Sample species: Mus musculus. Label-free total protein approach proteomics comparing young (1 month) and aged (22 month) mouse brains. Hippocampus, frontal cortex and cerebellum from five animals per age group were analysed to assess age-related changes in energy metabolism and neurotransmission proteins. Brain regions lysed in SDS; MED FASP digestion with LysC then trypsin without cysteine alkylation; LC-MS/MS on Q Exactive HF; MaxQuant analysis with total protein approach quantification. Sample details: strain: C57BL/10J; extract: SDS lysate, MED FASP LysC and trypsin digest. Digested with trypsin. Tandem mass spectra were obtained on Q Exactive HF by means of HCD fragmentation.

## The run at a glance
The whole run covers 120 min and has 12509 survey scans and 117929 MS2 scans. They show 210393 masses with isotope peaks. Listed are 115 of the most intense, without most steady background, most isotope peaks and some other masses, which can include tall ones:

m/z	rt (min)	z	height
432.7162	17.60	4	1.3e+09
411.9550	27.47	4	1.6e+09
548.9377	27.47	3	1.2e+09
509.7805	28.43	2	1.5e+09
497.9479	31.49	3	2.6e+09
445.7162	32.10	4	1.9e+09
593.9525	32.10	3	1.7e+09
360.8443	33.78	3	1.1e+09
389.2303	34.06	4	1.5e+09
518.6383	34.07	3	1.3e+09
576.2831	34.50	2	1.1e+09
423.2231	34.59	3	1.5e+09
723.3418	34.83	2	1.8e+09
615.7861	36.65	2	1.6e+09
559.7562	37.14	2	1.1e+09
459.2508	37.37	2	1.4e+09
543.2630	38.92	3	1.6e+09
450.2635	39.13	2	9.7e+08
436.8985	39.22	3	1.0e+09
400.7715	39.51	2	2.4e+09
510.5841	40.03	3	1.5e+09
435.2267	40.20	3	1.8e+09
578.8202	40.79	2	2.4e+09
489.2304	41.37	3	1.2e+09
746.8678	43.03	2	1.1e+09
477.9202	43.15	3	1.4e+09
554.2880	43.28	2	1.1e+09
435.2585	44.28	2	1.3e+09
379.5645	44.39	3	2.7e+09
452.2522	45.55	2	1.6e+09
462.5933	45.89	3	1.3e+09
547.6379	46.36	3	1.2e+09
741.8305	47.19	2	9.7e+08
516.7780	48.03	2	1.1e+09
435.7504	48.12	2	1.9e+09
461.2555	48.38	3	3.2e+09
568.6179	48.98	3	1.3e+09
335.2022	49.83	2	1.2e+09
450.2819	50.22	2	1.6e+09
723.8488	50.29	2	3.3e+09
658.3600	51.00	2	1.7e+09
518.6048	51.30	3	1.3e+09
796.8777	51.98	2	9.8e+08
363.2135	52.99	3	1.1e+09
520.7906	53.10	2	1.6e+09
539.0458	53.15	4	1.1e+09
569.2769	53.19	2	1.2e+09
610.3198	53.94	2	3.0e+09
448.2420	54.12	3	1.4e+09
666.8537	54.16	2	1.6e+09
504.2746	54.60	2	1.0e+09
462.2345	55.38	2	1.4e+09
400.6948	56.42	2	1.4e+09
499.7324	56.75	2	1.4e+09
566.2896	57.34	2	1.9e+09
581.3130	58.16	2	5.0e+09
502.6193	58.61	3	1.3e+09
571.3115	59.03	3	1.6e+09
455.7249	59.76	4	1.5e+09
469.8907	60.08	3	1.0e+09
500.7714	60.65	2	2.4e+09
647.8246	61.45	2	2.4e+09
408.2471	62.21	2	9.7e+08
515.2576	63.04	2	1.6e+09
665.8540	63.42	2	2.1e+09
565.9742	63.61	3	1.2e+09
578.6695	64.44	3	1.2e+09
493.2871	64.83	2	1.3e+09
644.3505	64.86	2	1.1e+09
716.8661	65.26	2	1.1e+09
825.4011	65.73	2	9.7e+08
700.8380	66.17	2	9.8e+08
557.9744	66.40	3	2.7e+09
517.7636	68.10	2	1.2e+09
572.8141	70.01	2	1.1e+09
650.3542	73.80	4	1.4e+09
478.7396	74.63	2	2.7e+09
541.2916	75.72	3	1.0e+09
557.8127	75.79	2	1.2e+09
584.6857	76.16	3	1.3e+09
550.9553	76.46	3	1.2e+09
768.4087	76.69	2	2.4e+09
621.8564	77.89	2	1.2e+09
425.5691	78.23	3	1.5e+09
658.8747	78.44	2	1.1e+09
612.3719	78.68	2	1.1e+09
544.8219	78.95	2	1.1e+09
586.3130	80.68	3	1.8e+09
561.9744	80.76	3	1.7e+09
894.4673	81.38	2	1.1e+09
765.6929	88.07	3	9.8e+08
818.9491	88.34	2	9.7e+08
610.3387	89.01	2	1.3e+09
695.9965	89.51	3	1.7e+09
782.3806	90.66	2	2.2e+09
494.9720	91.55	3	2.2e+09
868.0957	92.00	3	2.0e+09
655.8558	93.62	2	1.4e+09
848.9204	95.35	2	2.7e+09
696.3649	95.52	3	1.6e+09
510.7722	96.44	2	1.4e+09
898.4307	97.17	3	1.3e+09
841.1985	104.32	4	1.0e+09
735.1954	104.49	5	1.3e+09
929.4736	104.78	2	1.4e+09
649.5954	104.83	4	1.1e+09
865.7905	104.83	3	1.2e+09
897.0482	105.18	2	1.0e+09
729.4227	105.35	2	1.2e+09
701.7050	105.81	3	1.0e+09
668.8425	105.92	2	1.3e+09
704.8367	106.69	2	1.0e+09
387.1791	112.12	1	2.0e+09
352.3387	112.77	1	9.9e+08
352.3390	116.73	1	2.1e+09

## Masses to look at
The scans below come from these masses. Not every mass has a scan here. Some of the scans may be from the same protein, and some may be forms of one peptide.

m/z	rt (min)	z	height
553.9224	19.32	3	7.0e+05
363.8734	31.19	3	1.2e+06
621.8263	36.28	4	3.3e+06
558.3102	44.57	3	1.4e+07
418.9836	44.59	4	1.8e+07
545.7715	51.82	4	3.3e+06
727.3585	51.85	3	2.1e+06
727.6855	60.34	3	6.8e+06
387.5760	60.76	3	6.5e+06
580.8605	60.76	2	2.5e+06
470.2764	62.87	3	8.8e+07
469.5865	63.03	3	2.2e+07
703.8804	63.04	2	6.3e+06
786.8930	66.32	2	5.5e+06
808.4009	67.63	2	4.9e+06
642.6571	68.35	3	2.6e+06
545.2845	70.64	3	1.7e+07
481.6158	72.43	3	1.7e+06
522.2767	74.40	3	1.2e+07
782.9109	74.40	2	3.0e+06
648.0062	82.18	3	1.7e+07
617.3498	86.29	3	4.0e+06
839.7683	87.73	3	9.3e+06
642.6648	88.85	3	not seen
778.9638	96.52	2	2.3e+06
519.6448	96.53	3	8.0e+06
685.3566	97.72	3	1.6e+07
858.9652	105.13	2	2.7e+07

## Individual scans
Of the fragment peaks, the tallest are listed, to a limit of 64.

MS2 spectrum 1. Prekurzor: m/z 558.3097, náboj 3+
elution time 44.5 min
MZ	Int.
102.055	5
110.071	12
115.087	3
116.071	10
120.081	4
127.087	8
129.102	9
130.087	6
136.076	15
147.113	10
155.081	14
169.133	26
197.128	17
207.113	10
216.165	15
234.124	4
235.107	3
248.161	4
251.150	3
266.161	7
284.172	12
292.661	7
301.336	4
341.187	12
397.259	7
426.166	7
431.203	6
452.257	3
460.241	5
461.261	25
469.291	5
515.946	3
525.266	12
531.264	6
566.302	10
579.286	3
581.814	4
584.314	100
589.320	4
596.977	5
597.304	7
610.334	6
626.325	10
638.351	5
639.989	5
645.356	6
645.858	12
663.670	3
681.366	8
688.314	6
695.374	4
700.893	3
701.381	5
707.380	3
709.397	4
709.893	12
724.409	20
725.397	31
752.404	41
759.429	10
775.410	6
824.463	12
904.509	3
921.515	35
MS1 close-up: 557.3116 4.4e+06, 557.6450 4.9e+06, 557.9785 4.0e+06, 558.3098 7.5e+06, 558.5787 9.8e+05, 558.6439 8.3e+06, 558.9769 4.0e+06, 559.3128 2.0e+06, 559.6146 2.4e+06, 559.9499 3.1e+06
Interpretation: ARLAGDPAPVVNDIHK
Chance of being right: 0.99
Peak identities: 110.071 (H immonium) | 129.102 (y_1-H2O) | 130.087 (y_1-NH3) | 147.113 (y_1) | 169.133 (internal-PV-CO) | 197.128 (internal-PV) | 251.150 (internal-IH) | 266.161 (y_2-H2O) | 284.172 (y_2) | 292.661 (b_6++) | 341.187 (b_7++) | 397.259 (y_3) | 452.257 (b_5-NH3) | 461.261 (y_8++) | 469.291 (b_5) | 525.266 (internal-PVVND) | 566.302 (b_6-H2O) | 584.314 (b_6) | 626.325 (y_5) | 638.351 (internal-PVVNDI) | 681.366 (b_7) | 695.374 (b_14++) | 707.380 (y_6-H2O) | 724.409 (a_8) | 725.397 (y_6) | 752.404 (b_8) | 824.463 (y_7) | 921.515 (y_8)

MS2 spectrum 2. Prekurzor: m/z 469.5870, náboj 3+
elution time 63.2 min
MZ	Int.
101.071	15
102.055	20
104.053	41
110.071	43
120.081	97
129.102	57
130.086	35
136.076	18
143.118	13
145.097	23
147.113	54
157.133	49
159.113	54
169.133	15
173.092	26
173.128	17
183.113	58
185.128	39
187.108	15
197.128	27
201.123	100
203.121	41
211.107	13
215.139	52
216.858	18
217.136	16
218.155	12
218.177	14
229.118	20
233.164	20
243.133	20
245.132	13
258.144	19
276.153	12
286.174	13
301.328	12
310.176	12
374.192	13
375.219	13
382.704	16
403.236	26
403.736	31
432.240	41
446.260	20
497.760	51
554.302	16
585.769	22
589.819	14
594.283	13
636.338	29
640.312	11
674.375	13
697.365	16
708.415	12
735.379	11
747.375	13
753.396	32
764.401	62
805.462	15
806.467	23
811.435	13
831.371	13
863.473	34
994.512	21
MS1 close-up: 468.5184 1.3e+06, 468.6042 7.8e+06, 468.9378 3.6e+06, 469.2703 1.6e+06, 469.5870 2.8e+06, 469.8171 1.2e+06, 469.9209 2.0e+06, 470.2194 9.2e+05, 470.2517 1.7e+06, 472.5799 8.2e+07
Interpretation: EVALMVQERFGK
Chance of being right: 0.99
Peak identities: 101.071 (Q immonium) | 102.055 (a_1) | 104.053 (M immonium) | 120.081 (F immonium) | 129.102 (y_1-H2O) | 130.086 (y_1-NH3) | 147.113 (y_1) | 157.133 (internal-AL-CO) | 185.128 (internal-AL) | 187.108 (y_2-NH3) | 201.123 (a_2) | 211.107 (b_2-H2O) | 217.136 (internal-LM-CO) | 229.118 (b_2) | 245.132 (internal-LM) | 374.192 (y_6-NH3++) | 382.704 (y_6++) | 432.240 (y_7++) | 497.760 (y_8++) | 554.302 (y_9++) | 589.819 (y_10++) | 747.375 (y_6-NH3) | 753.396 (b_7-H2O) | 764.401 (y_6) | 863.473 (y_7) | 994.512 (y_8)

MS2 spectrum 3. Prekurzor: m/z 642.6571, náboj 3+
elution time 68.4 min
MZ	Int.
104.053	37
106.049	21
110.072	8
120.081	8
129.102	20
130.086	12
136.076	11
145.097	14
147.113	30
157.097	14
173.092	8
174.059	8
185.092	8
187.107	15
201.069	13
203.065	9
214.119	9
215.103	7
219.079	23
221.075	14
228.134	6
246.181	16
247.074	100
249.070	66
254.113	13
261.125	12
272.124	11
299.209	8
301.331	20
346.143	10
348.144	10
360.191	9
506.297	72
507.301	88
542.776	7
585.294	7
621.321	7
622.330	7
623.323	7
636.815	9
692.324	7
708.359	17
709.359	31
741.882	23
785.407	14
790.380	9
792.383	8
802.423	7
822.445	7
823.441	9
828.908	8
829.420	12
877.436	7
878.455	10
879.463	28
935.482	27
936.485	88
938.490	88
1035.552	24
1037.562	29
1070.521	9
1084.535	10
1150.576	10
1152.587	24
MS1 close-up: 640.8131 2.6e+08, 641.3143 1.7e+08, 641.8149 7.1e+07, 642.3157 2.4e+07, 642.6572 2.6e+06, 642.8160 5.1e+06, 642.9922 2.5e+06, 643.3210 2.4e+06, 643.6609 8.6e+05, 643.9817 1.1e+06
Interpretation: TAPSSPLTSPSDTRSFFK
Chance of being right: 0.90
Peak identities: 120.081 (F immonium) | 129.102 (y_1-H2O) | 130.086 (y_1-NH3) | 145.097 (a_2) | 147.113 (y_1) | 173.092 (b_2) | 542.776 (y_9++) | 585.294 (y_16+++) | 636.815 (y_11++) | 741.882 (y_13++) | 785.407 (y_14++) | 828.908 (y_15++) | 877.436 (y_16++) | 1084.535 (y_9)

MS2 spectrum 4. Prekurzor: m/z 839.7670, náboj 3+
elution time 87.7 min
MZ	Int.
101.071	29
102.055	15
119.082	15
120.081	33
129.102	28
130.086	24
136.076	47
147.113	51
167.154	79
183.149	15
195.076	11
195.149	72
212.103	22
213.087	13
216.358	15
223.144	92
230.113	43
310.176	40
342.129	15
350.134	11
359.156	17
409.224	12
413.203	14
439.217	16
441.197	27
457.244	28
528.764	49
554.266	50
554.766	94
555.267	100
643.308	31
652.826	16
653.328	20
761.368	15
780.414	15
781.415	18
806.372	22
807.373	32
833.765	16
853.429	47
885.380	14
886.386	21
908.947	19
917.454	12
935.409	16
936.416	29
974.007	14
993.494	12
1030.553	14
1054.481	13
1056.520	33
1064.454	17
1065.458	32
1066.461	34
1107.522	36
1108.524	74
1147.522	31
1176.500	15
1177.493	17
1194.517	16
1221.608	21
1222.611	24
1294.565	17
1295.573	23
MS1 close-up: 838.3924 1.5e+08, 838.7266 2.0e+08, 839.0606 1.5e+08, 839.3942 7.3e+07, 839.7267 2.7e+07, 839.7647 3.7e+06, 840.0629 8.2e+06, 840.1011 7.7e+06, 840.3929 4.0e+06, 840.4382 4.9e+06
Interpretation: QTEVLLQPNPNARIEEFVYEK
Chance of being right: 0.85
Other contenders: none of these (confidence 0.15)
Peak identities: 101.071 (a_1) | 102.055 (E immonium) | 120.081 (F immonium) | 129.102 (y_1-H2O) | 130.086 (y_1-NH3) | 136.076 (Y immonium) | 147.113 (y_1) | 212.103 (b_2-H2O) | 213.087 (b_2-NH3) | 230.113 (b_2) | 342.129 (b_3-NH3) | 359.156 (b_3) | 439.217 (y_3) | 441.197 (b_4-NH3) | 528.764 (y_8++) | 833.765 (prec-H2O+++) | 853.429 (y_14++) | 908.947 (y_15-NH3++) | 917.454 (y_15++) | 974.007 (y_16++) | 1030.553 (y_17++) | 1056.520 (y_8)

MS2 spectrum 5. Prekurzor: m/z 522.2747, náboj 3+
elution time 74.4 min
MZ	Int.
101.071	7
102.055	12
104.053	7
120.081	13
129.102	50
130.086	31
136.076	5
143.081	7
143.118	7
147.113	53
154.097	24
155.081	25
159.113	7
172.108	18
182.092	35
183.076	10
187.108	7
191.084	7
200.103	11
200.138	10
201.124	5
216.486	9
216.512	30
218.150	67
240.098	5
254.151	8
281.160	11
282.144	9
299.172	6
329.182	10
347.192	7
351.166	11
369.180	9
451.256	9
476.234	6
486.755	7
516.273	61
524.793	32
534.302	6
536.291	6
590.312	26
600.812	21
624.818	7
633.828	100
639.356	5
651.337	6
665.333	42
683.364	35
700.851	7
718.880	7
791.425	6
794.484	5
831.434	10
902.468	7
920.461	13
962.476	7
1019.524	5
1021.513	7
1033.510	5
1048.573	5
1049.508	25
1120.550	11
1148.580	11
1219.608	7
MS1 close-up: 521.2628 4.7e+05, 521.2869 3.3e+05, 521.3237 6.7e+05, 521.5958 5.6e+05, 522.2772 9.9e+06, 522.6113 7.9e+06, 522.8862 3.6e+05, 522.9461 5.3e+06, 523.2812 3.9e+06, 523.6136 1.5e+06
Interpretation: QAVSMFVRAVEEAK
Chance of being right: 0.99
Peak identities: 101.071 (a_1) | 102.055 (E immonium) | 104.053 (M immonium) | 120.081 (F immonium) | 129.102 (y_1-H2O) | 130.086 (y_1-NH3) | 147.113 (y_1) | 159.113 (internal-VS-CO) | 172.108 (a_2) | 182.092 (b_2-H2O) | 183.076 (b_2-NH3) | 187.108 (internal-VS) | 200.103 (b_2) | 200.138 (y_2-H2O) | 201.124 (y_2-NH3) | 218.150 (y_2) | 281.160 (b_3-H2O) | 282.144 (b_3-NH3) | 299.172 (b_3) | 329.182 (y_3-H2O) | 347.192 (y_3) | 369.180 (b_4-NH3) | 451.256 (y_8++) | 476.234 (y_4) | 486.755 (b_9-H2O++) | 516.273 (prec-H2O+++) | 524.793 (y_9++) | 536.291 (b_10-H2O++) | 590.312 (y_10++) | 600.812 (b_11-H2O++) | 624.818 (y_11-H2O++) | 633.828 (y_11++) | 665.333 (b_12-H2O++) | 683.364 (y_12++) | 700.851 (b_13-H2O++) | 718.880 (y_13++) | 1048.573 (y_9)

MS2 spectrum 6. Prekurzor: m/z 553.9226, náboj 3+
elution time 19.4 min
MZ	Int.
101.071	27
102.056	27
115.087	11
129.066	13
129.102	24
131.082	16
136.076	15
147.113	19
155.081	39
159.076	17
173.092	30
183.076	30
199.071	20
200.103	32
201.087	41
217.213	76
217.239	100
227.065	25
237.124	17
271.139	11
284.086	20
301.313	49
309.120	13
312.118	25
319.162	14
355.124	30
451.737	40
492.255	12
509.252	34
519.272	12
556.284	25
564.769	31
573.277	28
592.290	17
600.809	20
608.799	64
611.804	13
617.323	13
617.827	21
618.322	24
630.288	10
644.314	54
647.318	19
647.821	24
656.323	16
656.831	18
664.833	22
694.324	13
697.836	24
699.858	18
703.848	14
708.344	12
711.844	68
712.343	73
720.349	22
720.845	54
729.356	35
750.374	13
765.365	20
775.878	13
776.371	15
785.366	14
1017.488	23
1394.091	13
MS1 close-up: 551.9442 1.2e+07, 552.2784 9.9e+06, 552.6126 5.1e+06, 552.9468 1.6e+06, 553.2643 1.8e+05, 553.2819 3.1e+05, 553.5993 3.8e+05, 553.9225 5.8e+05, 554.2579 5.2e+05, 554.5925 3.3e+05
Interpretation: EDGAAAQDGRLQEGDK
Chance of being right: 0.99
Peak identities: 101.071 (Q immonium) | 102.056 (a_1) | 129.102 (y_1-H2O) | 147.113 (y_1) | 200.103 (internal-GAA) | 227.065 (b_2-H2O) | 271.139 (internal-AAQ) | 284.086 (b_3-H2O) | 319.162 (y_3) | 355.124 (b_4-H2O) | 451.737 (y_8++) | 509.252 (y_9++) | 564.769 (y_10-NH3++) | 573.277 (y_10++) | 608.799 (y_11++) | 644.314 (y_12++) | 708.344 (y_14++) | 1017.488 (y_9)

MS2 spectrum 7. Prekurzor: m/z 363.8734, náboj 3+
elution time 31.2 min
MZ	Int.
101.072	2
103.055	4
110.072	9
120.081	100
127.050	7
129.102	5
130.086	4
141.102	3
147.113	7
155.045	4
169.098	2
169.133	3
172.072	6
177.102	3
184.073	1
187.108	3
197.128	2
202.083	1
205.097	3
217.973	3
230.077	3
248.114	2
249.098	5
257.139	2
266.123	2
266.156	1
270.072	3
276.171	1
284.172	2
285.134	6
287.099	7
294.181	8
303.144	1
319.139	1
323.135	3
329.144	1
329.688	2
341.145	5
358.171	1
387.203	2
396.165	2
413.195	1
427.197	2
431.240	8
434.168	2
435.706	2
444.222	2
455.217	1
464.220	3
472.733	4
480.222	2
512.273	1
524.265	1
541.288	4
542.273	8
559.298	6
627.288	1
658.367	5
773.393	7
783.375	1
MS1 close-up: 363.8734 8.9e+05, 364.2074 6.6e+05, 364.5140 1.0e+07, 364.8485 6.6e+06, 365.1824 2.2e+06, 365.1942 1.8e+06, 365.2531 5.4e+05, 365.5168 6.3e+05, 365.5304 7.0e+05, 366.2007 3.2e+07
Interpretation: PAPVVNDIHK
Chance of being right: 0.30
Other contenders: none of these (confidence 0.70)
Peak identities: 110.072 (H immonium) | 129.102 (y_1-H2O) | 130.086 (y_1-NH3) | 141.102 (a_2) | 147.113 (y_1) | 169.098 (b_2) | 284.172 (y_2) | 512.273 (y_4)

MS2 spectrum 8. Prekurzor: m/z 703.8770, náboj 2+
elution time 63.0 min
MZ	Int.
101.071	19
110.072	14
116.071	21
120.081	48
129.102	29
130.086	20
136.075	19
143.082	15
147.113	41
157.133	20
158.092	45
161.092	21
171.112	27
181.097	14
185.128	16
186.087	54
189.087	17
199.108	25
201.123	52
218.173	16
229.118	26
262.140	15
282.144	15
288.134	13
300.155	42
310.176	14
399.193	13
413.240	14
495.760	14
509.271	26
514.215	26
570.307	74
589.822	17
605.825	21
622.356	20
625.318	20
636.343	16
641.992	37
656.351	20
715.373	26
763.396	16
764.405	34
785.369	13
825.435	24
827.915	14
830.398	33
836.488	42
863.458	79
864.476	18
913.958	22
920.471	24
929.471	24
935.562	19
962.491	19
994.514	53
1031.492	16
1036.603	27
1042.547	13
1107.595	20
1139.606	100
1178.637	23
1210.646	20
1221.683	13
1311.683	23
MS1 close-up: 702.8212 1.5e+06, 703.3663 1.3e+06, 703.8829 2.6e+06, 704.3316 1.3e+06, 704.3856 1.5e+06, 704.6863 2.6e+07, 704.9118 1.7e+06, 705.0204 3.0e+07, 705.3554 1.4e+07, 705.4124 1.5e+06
Same neutral mass as scan 2, at another charge and at about the same time. Recurring here: that scan's b_2, y_1, y_6, y_8 and y_10++.
Interpretation: EVALMVQERFGK
Chance of being right: 0.99
Peak identities: 101.071 (Q immonium) | 120.081 (F immonium) | 129.102 (y_1-H2O) | 130.086 (y_1-NH3) | 147.113 (y_1) | 201.123 (a_2) | 229.118 (b_2) | 282.144 (b_3-H2O) | 300.155 (b_3) | 413.240 (b_4) | 589.822 (y_10++) | 636.343 (y_5) | 764.405 (y_6) | 994.514 (y_8) | 1107.595 (y_9) | 1178.637 (y_10)
Another precursor seems to contribute: STPTAEDVTAPLVDERAPDK (3+, m/z 704.69): 189.087 (b_2) | 262.140 (y_2) | 715.373 (y_6) | 830.398 (y_7) | 929.471 (y_8) | 1042.547 (y_9) | 1139.606 (y_10) | 1210.646 (y_11) | 1311.683 (y_12)

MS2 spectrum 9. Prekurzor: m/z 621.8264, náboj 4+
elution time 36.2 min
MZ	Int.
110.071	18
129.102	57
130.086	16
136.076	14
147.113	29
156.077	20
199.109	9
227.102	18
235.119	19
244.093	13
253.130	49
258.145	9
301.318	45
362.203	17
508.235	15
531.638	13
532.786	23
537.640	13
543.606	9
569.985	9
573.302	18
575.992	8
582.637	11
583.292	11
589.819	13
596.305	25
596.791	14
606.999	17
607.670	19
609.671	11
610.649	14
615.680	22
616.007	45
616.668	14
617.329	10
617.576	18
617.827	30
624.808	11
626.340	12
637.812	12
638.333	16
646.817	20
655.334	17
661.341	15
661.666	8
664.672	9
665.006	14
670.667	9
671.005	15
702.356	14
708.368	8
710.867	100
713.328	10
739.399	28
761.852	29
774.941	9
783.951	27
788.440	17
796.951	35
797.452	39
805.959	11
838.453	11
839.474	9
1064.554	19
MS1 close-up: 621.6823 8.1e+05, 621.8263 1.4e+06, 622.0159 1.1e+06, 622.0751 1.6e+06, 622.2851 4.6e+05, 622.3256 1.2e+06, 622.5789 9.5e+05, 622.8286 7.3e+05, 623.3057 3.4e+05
Interpretation: NISRRASYNETKPEVTYISQK
Chance of being right: 0.90
Peak identities: 129.102 (y_1-H2O) | 130.086 (y_1-NH3) | 136.076 (Y immonium) | 147.113 (y_1) | 258.145 (y_2-NH3) | 362.203 (y_3) | 532.786 (y_9++) | 582.637 (b_15+++) | 596.305 (b_10++) | 617.329 (prec-H2O++++) | 617.576 (prec-NH3++++) | 617.827 (prec-NH3++++ iso1) | 637.812 (b_11-H2O++) | 646.817 (b_11++) | 670.667 (b_17+++) | 671.005 (b_17+++ iso1) | 702.356 (b_12-NH3++) | 708.368 (b_18+++) | 710.867 (b_12++) | 739.399 (y_6) | 838.453 (y_7) | 1064.554 (y_9)

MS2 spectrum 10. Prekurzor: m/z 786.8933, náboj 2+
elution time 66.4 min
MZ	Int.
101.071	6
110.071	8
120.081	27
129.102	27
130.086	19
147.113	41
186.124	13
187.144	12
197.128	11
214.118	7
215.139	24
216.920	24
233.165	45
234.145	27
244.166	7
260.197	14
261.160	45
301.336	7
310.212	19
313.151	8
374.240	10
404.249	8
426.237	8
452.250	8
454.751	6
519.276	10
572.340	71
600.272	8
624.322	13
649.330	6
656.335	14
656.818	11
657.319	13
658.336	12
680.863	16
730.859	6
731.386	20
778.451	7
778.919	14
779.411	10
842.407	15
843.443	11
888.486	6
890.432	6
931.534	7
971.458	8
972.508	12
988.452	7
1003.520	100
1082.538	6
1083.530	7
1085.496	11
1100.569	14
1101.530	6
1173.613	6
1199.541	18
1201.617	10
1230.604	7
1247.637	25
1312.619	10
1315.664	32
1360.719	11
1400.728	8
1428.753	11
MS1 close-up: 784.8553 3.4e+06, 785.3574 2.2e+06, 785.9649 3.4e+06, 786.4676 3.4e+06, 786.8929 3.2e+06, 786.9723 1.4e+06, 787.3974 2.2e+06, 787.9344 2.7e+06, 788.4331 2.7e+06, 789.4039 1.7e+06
Interpretation: LFINNEWHDAVSK
Chance of being right: 0.99
Peak identities: 110.071 (H immonium) | 120.081 (F immonium) | 129.102 (y_1-H2O) | 130.086 (y_1-NH3) | 147.113 (y_1) | 233.165 (a_2) | 234.145 (y_2) | 261.160 (b_2) | 374.240 (b_3) | 404.249 (y_4) | 519.276 (y_5) | 600.272 (y_10++) | 656.335 (y_6) | 656.818 (y_11++) | 657.319 (y_11++ iso1) | 842.407 (y_7) | 971.458 (y_8) | 1085.496 (y_9) | 1199.541 (y_10) | 1312.619 (y_11)

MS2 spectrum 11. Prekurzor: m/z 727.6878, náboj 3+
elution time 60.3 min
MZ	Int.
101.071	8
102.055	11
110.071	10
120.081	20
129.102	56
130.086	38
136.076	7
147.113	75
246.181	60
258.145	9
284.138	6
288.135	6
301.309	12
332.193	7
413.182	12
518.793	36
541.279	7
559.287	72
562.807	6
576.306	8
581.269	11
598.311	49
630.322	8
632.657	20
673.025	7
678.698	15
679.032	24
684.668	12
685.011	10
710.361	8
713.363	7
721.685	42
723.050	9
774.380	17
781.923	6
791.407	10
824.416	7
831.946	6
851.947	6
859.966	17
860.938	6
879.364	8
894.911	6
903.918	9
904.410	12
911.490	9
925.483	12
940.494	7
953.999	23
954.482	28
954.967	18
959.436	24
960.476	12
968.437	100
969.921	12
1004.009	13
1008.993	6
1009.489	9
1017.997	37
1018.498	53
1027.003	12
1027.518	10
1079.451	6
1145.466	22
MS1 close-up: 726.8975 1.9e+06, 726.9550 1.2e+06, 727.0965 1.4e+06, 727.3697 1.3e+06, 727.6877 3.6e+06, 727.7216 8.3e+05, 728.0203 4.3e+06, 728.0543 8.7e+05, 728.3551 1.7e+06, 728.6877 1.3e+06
Interpretation: ESGN(deam)GRELGEDGLRAYTEVK
Chance of being right: 0.65
Other contenders: none of these (confidence 0.35)
Peak identities: 102.055 (a_1) | 129.102 (y_1-H2O) | 130.086 (y_1-NH3) | 136.076 (Y immonium) | 147.113 (y_1) | 246.181 (y_2) | 518.793 (y_9++) | 576.306 (y_10++) | 684.668 (y_19+++) | 721.685 (prec-H2O+++) | 894.911 (b_17-H2O++) | 903.918 (b_17++) | 954.482 (y_17++) | 959.436 (b_18-H2O++) | 968.437 (b_18++) | 1017.997 (y_19-NH3++) | 1018.498 (y_19-NH3++ iso1) | 1145.466 (b_11)

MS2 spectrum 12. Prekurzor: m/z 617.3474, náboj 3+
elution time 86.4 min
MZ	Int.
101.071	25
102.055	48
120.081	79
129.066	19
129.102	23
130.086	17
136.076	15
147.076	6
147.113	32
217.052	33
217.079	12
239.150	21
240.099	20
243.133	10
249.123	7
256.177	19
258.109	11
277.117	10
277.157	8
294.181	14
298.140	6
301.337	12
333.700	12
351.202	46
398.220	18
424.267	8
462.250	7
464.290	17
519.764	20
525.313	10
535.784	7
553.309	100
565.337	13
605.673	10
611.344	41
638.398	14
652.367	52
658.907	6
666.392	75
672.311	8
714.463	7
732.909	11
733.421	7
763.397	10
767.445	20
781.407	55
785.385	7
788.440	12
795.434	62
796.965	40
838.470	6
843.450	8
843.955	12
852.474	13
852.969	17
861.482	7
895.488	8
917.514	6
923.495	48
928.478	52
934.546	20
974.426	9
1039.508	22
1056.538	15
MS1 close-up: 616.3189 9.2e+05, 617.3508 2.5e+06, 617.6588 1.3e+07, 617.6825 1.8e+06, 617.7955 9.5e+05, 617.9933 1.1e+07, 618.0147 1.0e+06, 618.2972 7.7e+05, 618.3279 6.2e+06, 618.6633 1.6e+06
Interpretation: EQFERILGYIRLGQK
Chance of being right: 0.90
Peak identities: 101.071 (Q immonium) | 102.055 (a_1) | 120.081 (F immonium) | 129.102 (y_1-H2O) | 130.086 (y_1-NH3) | 136.076 (Y immonium) | 147.113 (y_1) | 240.099 (b_2-H2O) | 258.109 (b_2) | 611.344 (prec-H2O+++) | 658.907 (y_11++) | 672.311 (b_5-H2O) | 714.463 (y_6) | 788.440 (b_13++) | 796.965 (y_13++) | 843.955 (b_14-NH3++) | 852.474 (b_14++) | 852.969 (b_14++ iso1) | 917.514 (y_8-NH3) | 934.546 (y_8)

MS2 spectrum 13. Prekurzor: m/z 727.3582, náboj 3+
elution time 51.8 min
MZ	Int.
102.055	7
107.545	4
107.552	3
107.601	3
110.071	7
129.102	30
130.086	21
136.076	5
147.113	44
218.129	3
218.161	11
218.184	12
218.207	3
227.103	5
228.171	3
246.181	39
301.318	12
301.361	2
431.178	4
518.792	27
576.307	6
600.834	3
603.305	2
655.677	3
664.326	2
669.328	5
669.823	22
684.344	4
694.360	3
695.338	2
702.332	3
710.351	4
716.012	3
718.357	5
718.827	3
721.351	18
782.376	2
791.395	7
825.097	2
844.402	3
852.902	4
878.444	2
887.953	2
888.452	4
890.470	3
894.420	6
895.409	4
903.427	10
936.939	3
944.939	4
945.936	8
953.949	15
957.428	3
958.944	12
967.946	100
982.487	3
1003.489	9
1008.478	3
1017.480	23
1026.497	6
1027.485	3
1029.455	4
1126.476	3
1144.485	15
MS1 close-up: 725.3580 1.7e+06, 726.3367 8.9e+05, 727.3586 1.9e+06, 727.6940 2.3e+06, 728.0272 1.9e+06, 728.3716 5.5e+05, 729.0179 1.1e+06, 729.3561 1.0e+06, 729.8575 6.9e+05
Interpretation: ESGNGRELGEDGLRAYTEVK
Chance of being right: 0.90
Peak identities: 102.055 (a_1) | 129.102 (y_1-H2O) | 130.086 (y_1-NH3) | 136.076 (Y immonium) | 147.113 (y_1) | 228.171 (y_2-H2O) | 246.181 (y_2) | 518.792 (y_9++) | 576.307 (y_10++) | 684.344 (y_19+++) | 721.351 (prec-H2O+++) | 852.902 (b_16++) | 887.953 (y_16-H2O++) | 888.452 (y_16-NH3++) | 894.420 (b_17-H2O++) | 903.427 (b_17++) | 958.944 (b_18-H2O++) | 967.946 (b_18++) | 982.487 (y_18++) | 1008.478 (b_19-H2O++) | 1017.480 (b_19++) | 1029.455 (b_10) | 1126.476 (b_11-H2O) | 1144.485 (b_11)

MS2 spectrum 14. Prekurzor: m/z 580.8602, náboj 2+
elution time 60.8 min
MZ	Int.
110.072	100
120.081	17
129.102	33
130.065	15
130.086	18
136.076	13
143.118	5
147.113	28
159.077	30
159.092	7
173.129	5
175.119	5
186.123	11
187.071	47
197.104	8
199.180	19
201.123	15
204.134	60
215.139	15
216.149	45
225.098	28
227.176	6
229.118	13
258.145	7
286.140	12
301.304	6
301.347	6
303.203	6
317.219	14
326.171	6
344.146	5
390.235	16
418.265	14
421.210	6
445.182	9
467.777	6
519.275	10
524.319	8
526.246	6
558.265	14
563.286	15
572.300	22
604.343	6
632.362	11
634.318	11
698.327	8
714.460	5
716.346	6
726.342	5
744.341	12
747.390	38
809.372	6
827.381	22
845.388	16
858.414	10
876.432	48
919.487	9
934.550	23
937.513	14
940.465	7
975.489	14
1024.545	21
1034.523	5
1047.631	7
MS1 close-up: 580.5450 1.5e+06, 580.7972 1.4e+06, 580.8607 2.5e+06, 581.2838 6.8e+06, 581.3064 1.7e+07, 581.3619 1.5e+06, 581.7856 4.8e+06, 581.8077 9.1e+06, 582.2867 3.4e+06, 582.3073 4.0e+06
Compared with scan 12, the neutral mass is about 689.31 Da lighter. Recurring here: scan 12's y_1, y_6 and y_8.
Interpretation: ILGYIRLGQK
Chance of being right: 0.90
Peak identities: 129.102 (y_1-H2O) | 130.086 (y_1-NH3) | 136.076 (Y immonium) | 147.113 (y_1) | 199.180 (a_2) | 227.176 (b_2) | 258.145 (y_2-NH3) | 467.777 (y_8++) | 524.319 (y_9++) | 714.460 (y_6) | 934.550 (y_8) | 1047.631 (y_9)
Another precursor seems to contribute: HSGYLWTIGK (2+, m/z 581.31): 204.134 (y_2) | 225.098 (b_2) | 317.219 (y_3) | 418.265 (y_4) | 445.182 (b_4) | 558.265 (b_5) | 604.343 (y_5) | 937.513 (y_8) | 1024.545 (y_9)

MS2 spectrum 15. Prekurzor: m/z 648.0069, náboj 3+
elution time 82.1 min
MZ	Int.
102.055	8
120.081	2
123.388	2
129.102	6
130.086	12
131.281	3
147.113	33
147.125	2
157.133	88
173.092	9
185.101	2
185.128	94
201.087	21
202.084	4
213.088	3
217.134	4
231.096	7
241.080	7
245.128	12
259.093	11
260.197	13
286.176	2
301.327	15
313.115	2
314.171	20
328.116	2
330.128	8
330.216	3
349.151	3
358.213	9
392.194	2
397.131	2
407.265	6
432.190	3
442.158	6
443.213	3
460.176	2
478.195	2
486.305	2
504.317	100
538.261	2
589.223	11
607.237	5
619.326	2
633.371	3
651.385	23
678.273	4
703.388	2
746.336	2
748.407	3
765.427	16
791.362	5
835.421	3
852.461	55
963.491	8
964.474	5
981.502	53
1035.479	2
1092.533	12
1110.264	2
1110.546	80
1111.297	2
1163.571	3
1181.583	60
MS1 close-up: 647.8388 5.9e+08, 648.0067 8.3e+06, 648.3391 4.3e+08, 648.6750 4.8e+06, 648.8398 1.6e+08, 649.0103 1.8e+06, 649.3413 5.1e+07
Interpretation: no confident match
A peptide near this m/z would explain some peaks: IAEESNFPFIK (2+, m/z 647.84): 147.113 (y_1) | 185.128 (b_2) | 260.197 (y_2) | 314.171 (b_3) | 407.265 (y_3) | 443.213 (b_4) | 504.317 (y_4) | 651.385 (y_5) | 765.427 (y_6) | 791.362 (b_7) | 852.461 (y_7) | 981.502 (y_8) | 1035.479 (b_9) | 1110.546 (y_9) | 1181.583 (y_10)

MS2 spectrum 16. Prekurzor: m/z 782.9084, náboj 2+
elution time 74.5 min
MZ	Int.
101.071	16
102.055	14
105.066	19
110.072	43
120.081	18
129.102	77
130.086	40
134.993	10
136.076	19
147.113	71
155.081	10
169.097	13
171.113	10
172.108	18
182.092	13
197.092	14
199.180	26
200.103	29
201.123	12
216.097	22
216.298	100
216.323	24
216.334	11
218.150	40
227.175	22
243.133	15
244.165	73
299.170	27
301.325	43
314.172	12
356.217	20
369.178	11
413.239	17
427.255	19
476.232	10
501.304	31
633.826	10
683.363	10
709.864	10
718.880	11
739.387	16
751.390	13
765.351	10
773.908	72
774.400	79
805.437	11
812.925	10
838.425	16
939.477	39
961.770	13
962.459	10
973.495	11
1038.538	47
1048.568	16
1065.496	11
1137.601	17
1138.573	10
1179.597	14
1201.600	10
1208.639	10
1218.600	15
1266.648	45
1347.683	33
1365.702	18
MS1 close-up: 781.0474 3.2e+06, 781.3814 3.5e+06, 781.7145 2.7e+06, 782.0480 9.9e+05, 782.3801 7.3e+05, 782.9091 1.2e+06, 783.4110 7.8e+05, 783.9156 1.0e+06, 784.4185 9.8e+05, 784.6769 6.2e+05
Same neutral mass as scan 5, in a different charge state and at about the same time. Recurring here: scan 5's b_3, y_1, y_2, y_4, y_9, y_11++, y_12++ and y_13++.
Interpretation: QAVSMFVRAVEEAK
Chance of being right: 0.99
Peak identities: 101.071 (a_1) | 102.055 (E immonium) | 120.081 (F immonium) | 129.102 (y_1-H2O) | 130.086 (y_1-NH3) | 147.113 (y_1) | 171.113 (internal-AV) | 172.108 (a_2) | 182.092 (b_2-H2O) | 200.103 (b_2) | 201.123 (y_2-NH3) | 218.150 (y_2) | 299.170 (b_3) | 369.178 (b_4-NH3) | 476.232 (y_4) | 633.826 (y_11++) | 683.363 (y_12++) | 709.864 (b_13++) | 718.880 (y_13++) | 773.908 (prec-H2O++) | 774.400 (prec-NH3++) | 973.495 (b_9-NH3) | 1048.568 (y_9) | 1179.597 (y_10) | 1201.600 (b_11-NH3) | 1266.648 (y_11) | 1347.683 (b_12) | 1365.702 (y_12)

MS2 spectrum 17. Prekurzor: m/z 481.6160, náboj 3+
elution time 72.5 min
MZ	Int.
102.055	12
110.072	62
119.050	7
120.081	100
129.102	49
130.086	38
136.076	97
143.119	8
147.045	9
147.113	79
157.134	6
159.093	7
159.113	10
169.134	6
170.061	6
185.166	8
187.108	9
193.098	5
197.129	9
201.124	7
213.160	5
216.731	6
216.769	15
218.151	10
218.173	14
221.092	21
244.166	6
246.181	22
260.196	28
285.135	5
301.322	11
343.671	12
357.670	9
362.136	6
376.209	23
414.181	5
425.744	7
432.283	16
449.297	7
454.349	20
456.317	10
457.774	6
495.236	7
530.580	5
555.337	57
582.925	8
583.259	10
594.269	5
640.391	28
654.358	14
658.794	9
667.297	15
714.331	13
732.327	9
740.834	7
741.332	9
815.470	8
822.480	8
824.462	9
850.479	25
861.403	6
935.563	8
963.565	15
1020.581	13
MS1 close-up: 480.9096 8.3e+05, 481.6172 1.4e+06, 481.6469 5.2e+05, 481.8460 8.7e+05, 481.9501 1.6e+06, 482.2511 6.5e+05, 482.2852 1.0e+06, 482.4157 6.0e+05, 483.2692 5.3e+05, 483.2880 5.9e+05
Interpretation: YGIPDRTALPVIK
Chance of being right: 0.99
Peak identities: 129.102 (y_1-H2O) | 130.086 (y_1-NH3) | 136.076 (Y immonium) | 147.113 (y_1) | 193.098 (a_2) | 221.092 (b_2) | 260.196 (y_2) | 449.297 (y_8++) | 456.317 (y_4) | 555.337 (y_10++) | 640.391 (y_12++) | 654.358 (internal-PDRTAL)

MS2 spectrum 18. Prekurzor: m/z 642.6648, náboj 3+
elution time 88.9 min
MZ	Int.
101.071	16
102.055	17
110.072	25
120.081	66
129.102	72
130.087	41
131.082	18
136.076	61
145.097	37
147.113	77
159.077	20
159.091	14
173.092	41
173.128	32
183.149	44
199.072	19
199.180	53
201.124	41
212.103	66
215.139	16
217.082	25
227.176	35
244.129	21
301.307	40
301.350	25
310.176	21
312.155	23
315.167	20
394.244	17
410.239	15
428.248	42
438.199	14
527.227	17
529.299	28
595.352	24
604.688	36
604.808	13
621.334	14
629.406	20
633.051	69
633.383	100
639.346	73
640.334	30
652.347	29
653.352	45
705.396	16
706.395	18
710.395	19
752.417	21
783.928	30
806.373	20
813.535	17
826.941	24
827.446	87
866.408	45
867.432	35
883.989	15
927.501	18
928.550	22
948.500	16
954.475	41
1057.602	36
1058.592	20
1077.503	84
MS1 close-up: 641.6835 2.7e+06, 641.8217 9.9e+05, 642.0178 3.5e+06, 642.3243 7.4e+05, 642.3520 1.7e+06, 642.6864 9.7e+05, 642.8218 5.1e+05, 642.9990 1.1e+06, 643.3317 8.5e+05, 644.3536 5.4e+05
Interpretation: TAAALPNPIPNPEICYNK
Chance of being right: 0.99
Peak identities: 102.055 (E immonium) | 129.102 (y_1-H2O) | 130.087 (y_1-NH3) | 131.082 (y_2++) | 136.076 (Y immonium) | 145.097 (a_2) | 147.113 (y_1) | 173.092 (b_2) | 244.129 (b_3) | 315.167 (b_4) | 410.239 (b_5-H2O) | 428.248 (b_5) | 438.199 (internal-PNPE) | 527.227 (y_4) | 621.334 (b_7-H2O) | 639.346 (b_7) | 866.408 (y_7) | 1077.503 (y_9)

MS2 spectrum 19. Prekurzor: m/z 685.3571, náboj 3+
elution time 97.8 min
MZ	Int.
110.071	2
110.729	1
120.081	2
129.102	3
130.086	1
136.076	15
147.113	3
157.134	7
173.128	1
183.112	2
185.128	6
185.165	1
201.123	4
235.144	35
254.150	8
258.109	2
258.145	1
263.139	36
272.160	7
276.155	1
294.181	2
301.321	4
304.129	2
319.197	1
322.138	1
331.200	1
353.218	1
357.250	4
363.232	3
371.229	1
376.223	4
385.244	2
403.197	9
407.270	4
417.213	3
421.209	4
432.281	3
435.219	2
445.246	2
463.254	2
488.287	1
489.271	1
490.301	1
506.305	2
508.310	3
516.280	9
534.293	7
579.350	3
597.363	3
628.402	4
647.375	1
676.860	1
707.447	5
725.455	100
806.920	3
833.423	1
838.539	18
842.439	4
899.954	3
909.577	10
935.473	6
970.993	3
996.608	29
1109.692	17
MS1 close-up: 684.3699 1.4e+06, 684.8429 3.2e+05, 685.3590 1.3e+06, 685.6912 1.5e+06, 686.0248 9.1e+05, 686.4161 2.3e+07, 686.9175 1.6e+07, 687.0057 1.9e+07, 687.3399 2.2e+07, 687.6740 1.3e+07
Interpretation: LAADAGTFLSRAVQFTEEK
Chance of being right: 0.90
Peak identities: 120.081 (F immonium) | 129.102 (y_1-H2O) | 130.086 (y_1-NH3) | 147.113 (y_1) | 157.134 (a_2) | 185.128 (b_2) | 258.145 (y_2-H2O) | 276.155 (y_2) | 806.920 (y_14++) | 842.439 (y_15++) | 899.954 (y_16++) | 935.473 (y_17++) | 970.993 (y_18++)

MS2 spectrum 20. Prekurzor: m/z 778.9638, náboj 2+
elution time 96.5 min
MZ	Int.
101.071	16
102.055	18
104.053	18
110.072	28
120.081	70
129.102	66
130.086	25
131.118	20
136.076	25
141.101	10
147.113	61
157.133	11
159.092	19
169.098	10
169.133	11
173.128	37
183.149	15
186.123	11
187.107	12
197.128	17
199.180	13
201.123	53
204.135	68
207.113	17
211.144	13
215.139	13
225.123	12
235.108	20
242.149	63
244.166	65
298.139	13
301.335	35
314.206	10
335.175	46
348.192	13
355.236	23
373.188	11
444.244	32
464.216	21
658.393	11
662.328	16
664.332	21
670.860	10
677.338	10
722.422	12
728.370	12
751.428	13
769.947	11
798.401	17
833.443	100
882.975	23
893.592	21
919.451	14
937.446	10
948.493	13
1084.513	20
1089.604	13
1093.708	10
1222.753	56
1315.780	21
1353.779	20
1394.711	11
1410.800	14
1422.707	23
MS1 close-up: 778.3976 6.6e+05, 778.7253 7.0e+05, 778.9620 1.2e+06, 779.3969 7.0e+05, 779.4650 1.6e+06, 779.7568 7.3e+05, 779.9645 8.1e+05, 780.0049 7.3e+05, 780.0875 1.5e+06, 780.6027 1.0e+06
Interpretation: IQLLGRLVSLEMGK
Chance of being right: 0.99
Peak identities: 101.071 (Q immonium) | 102.055 (E immonium) | 104.053 (M immonium) | 129.102 (y_1-H2O) | 130.086 (y_1-NH3) | 147.113 (y_1) | 186.123 (y_2-H2O) | 187.107 (y_2-NH3) | 204.135 (y_2) | 225.123 (b_2-NH3) | 242.149 (b_2) | 335.175 (y_3) | 355.236 (b_3) | 464.216 (y_4) | 658.393 (y_12++) | 664.332 (y_6) | 722.422 (y_13++) | 769.947 (prec-H2O++) | 893.592 (b_8) | 1089.604 (y_10) | 1093.708 (b_10) | 1222.753 (b_11) | 1315.780 (y_12) | 1353.779 (b_12) | 1410.800 (b_13)

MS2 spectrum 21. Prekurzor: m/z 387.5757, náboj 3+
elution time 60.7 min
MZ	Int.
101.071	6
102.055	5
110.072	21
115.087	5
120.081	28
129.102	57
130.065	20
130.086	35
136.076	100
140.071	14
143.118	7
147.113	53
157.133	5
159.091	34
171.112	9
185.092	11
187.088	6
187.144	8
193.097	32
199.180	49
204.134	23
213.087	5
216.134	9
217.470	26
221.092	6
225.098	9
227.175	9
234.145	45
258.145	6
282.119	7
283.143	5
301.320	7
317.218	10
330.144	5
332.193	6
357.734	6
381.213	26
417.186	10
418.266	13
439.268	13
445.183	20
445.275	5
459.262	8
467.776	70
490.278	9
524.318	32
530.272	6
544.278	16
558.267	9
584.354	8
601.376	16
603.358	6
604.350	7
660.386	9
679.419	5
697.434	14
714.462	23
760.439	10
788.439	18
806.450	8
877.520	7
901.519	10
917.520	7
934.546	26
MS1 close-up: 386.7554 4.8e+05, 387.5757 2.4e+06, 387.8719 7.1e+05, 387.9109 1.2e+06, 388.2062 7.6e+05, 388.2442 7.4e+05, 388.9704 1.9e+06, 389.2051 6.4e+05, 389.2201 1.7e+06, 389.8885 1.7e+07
The same neutral mass as scan 14, in a different charge state and at about the same time. The peaks in common include that scan's b_2, y_1, y_6, y_8, y_8++ and y_9++.
Interpretation: ILGYIRLGQK
Chance of being right: 0.99
Peak identities: 101.071 (Q immonium) | 129.102 (y_1-H2O) | 130.086 (y_1-NH3) | 136.076 (Y immonium) | 143.118 (internal-LG-CO) | 147.113 (y_1) | 171.112 (internal-LG) | 193.097 (internal-GY-CO) | 199.180 (a_2) | 221.092 (internal-GY) | 227.175 (b_2) | 258.145 (y_2-NH3) | 332.193 (y_3) | 357.734 (y_6++) | 439.268 (y_7++) | 445.275 (y_4) | 459.262 (y_8-NH3++) | 467.776 (y_8++) | 490.278 (internal-GYIR) | 524.318 (y_9++) | 584.354 (y_5-NH3) | 601.376 (y_5) | 697.434 (y_6-NH3) | 714.462 (y_6) | 877.520 (y_7) | 917.520 (y_8-NH3) | 934.546 (y_8)

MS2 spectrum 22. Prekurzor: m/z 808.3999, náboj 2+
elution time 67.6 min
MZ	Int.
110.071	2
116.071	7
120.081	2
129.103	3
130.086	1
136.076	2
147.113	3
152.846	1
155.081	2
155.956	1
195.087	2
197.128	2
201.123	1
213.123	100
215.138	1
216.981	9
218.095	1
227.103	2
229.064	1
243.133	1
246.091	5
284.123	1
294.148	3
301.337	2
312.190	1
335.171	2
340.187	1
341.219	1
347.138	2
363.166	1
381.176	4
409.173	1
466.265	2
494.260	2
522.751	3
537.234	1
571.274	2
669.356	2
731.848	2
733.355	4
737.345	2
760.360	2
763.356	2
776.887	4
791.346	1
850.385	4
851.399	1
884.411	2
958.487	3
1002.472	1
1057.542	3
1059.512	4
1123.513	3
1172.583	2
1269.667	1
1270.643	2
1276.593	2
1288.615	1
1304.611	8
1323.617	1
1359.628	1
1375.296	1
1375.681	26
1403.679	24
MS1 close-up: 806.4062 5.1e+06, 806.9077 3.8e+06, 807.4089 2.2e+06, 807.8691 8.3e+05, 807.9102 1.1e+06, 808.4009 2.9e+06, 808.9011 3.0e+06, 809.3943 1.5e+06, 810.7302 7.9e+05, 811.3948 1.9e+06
Interpretation: NMTPYRSPPPYVPP
Chance of being right: 0.99
Peak identities: 116.071 (y_1) | 136.076 (Y immonium) | 197.128 (internal-VP) | 213.123 (y_2) | 218.095 (a_2) | 229.064 (b_2-NH3) | 246.091 (b_2) | 312.190 (y_3) | 347.138 (b_3) | 522.751 (b_9++) | 571.274 (b_10++) | 669.356 (y_6) | 763.356 (b_6) | 850.385 (b_7) | 1269.667 (y_11) | 1304.611 (b_11) | 1375.681 (a_12) | 1403.679 (b_12)

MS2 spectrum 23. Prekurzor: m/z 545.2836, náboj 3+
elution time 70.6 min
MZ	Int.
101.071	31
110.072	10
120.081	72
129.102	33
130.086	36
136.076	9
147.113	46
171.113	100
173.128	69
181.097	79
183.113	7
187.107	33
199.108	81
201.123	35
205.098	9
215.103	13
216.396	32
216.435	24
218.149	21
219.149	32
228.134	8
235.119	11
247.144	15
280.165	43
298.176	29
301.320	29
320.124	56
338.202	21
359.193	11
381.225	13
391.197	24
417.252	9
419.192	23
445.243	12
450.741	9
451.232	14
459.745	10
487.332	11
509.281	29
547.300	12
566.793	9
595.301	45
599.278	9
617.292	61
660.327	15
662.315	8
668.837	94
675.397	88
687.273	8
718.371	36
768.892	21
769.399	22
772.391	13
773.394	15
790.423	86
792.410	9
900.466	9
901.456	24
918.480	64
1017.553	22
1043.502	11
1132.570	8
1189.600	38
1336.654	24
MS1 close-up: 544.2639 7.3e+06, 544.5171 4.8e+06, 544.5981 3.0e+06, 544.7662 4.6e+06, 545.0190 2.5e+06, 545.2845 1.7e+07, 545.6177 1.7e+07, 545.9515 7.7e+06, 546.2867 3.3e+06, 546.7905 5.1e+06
Interpretation: PTVFGDVQDGMRIAK
Chance of being right: 0.99
Peak identities: 101.071 (Q immonium) | 120.081 (F immonium) | 129.102 (y_1-H2O) | 130.086 (y_1-NH3) | 147.113 (y_1) | 171.113 (a_2) | 181.097 (b_2-H2O) | 187.107 (internal-DV-CO) | 199.108 (b_2) | 201.123 (y_2-NH3) | 205.098 (internal-FG) | 215.103 (internal-DV) | 218.149 (y_2) | 219.149 (internal-VF-CO) | 228.134 (internal-VQ) | 247.144 (internal-VF) | 280.165 (b_3-H2O) | 298.176 (b_3) | 320.124 (internal-FGD) | 338.202 (y_6++) | 417.252 (a_4) | 419.192 (internal-VFGD) | 445.243 (b_4) | 450.741 (y_8-H2O++) | 451.232 (y_8-NH3++) | 459.745 (y_8++) | 487.332 (y_4) | 509.281 (y_9++) | 566.793 (y_10++) | 595.301 (y_11++) | 599.278 (b_6-H2O) | 617.292 (b_6) | 660.327 (y_12-NH3++) | 668.837 (y_12++) | 675.397 (y_6) | 718.371 (y_13++) | 768.892 (y_14++) | 769.399 (y_14++ iso1) | 773.394 (y_7-NH3) | 790.423 (y_7) | 900.466 (y_8-H2O) | 901.456 (y_8-NH3) | 918.480 (y_8) | 1017.553 (y_9) | 1132.570 (y_10) | 1189.600 (y_11) | 1336.654 (y_12)

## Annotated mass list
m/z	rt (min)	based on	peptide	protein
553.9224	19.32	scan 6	EDGAAAQDGRLQEGDK	Synj2bp
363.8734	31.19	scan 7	PAPVVNDIHK (only a guess)	Dag1, if the peptide is right
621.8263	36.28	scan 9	NISRRASYNETKPEVTYISQK	Tex2
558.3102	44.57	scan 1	ARLAGDPAPVVNDIHK	Dag1
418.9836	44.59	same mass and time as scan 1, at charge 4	ARLAGDPAPVVNDIHK	Dag1
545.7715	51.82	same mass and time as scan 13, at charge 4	ESGNGRELGEDGLRAYTEVK	Aldh1b1
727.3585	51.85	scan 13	ESGNGRELGEDGLRAYTEVK	Aldh1b1
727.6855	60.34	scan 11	ESGN(deam)GRELGEDGLRAYTEVK (uncertain)	Aldh1b1, if the peptide is right
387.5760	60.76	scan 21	ILGYIRLGQK	Aldh1b1
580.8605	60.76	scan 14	ILGYIRLGQK	Aldh1b1
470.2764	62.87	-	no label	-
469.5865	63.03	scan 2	EVALMVQERFGK	Aldh7a1
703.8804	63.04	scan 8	EVALMVQERFGK	Aldh7a1
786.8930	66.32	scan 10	LFINNEWHDAVSK	Aldh1b1
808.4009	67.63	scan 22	NMTPYRSPPPYVPP	Dag1
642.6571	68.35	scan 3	TAPSSPLTSPSDTRSFFK	Tex2
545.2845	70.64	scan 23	PTVFGDVQDGMRIAK	Aldh1b1
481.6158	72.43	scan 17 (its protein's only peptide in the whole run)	YGIPDRTALPVIK	Cachd1 (rests on one peptide)
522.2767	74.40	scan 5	QAVSMFVRAVEEAK	Aldh7a1
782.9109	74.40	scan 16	QAVSMFVRAVEEAK	Aldh7a1
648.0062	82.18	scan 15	no label	-
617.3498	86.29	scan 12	EQFERILGYIRLGQK	Aldh1b1
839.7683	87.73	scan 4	QTEVLLQPNPNARIEEFVYEK	Sh3glb1
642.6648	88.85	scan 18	TAAALPNPIPNPEICYNK	Aldh1b1
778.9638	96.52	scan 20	IQLLGRLVSLEMGK	Aldh7a1
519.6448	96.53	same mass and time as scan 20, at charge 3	IQLLGRLVSLEMGK	Aldh7a1
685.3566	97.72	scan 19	LAADAGTFLSRAVQFTEEK	Sh3glb1
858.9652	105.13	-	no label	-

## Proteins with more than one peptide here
- Scans 1 and 22: 2 peptides of Dystroglycan 1 (Dag1, Q62165). These scans cover residues 608-623 and 880-893 of its 893 residues. Scan 7 may belong here too.
- Scans 2, 5, 8, 16 and 20: 3 peptides of Alpha-aminoadipic semialdehyde dehydrogenase (Aldh7a1, Q9DBF1). These scans cover residues 125-138, 281-292 and 376-389 of its 539 residues.
- Scans 3 and 9: 2 peptides of Testis-expressed protein 2 (Tex2, Q6ZPJ0). These scans cover residues 261-278 and 585-605 of its 1128 residues.
- Scans 4 and 19: 2 peptides of Endophilin-B1 (Sh3glb1, Q9JK48). These scans cover residues 11-29 and 62-82 of its 365 residues.
- Scans 10, 12, 13, 14, 18, 21 and 23: 6 peptides of Aldehyde dehydrogenase X, mitochondrial (Aldh1b1, Q9CZS1). These scans cover residues 23-53, 367-381, 402-416 and 489-508 of its 519 residues. Scan 11 may belong here too.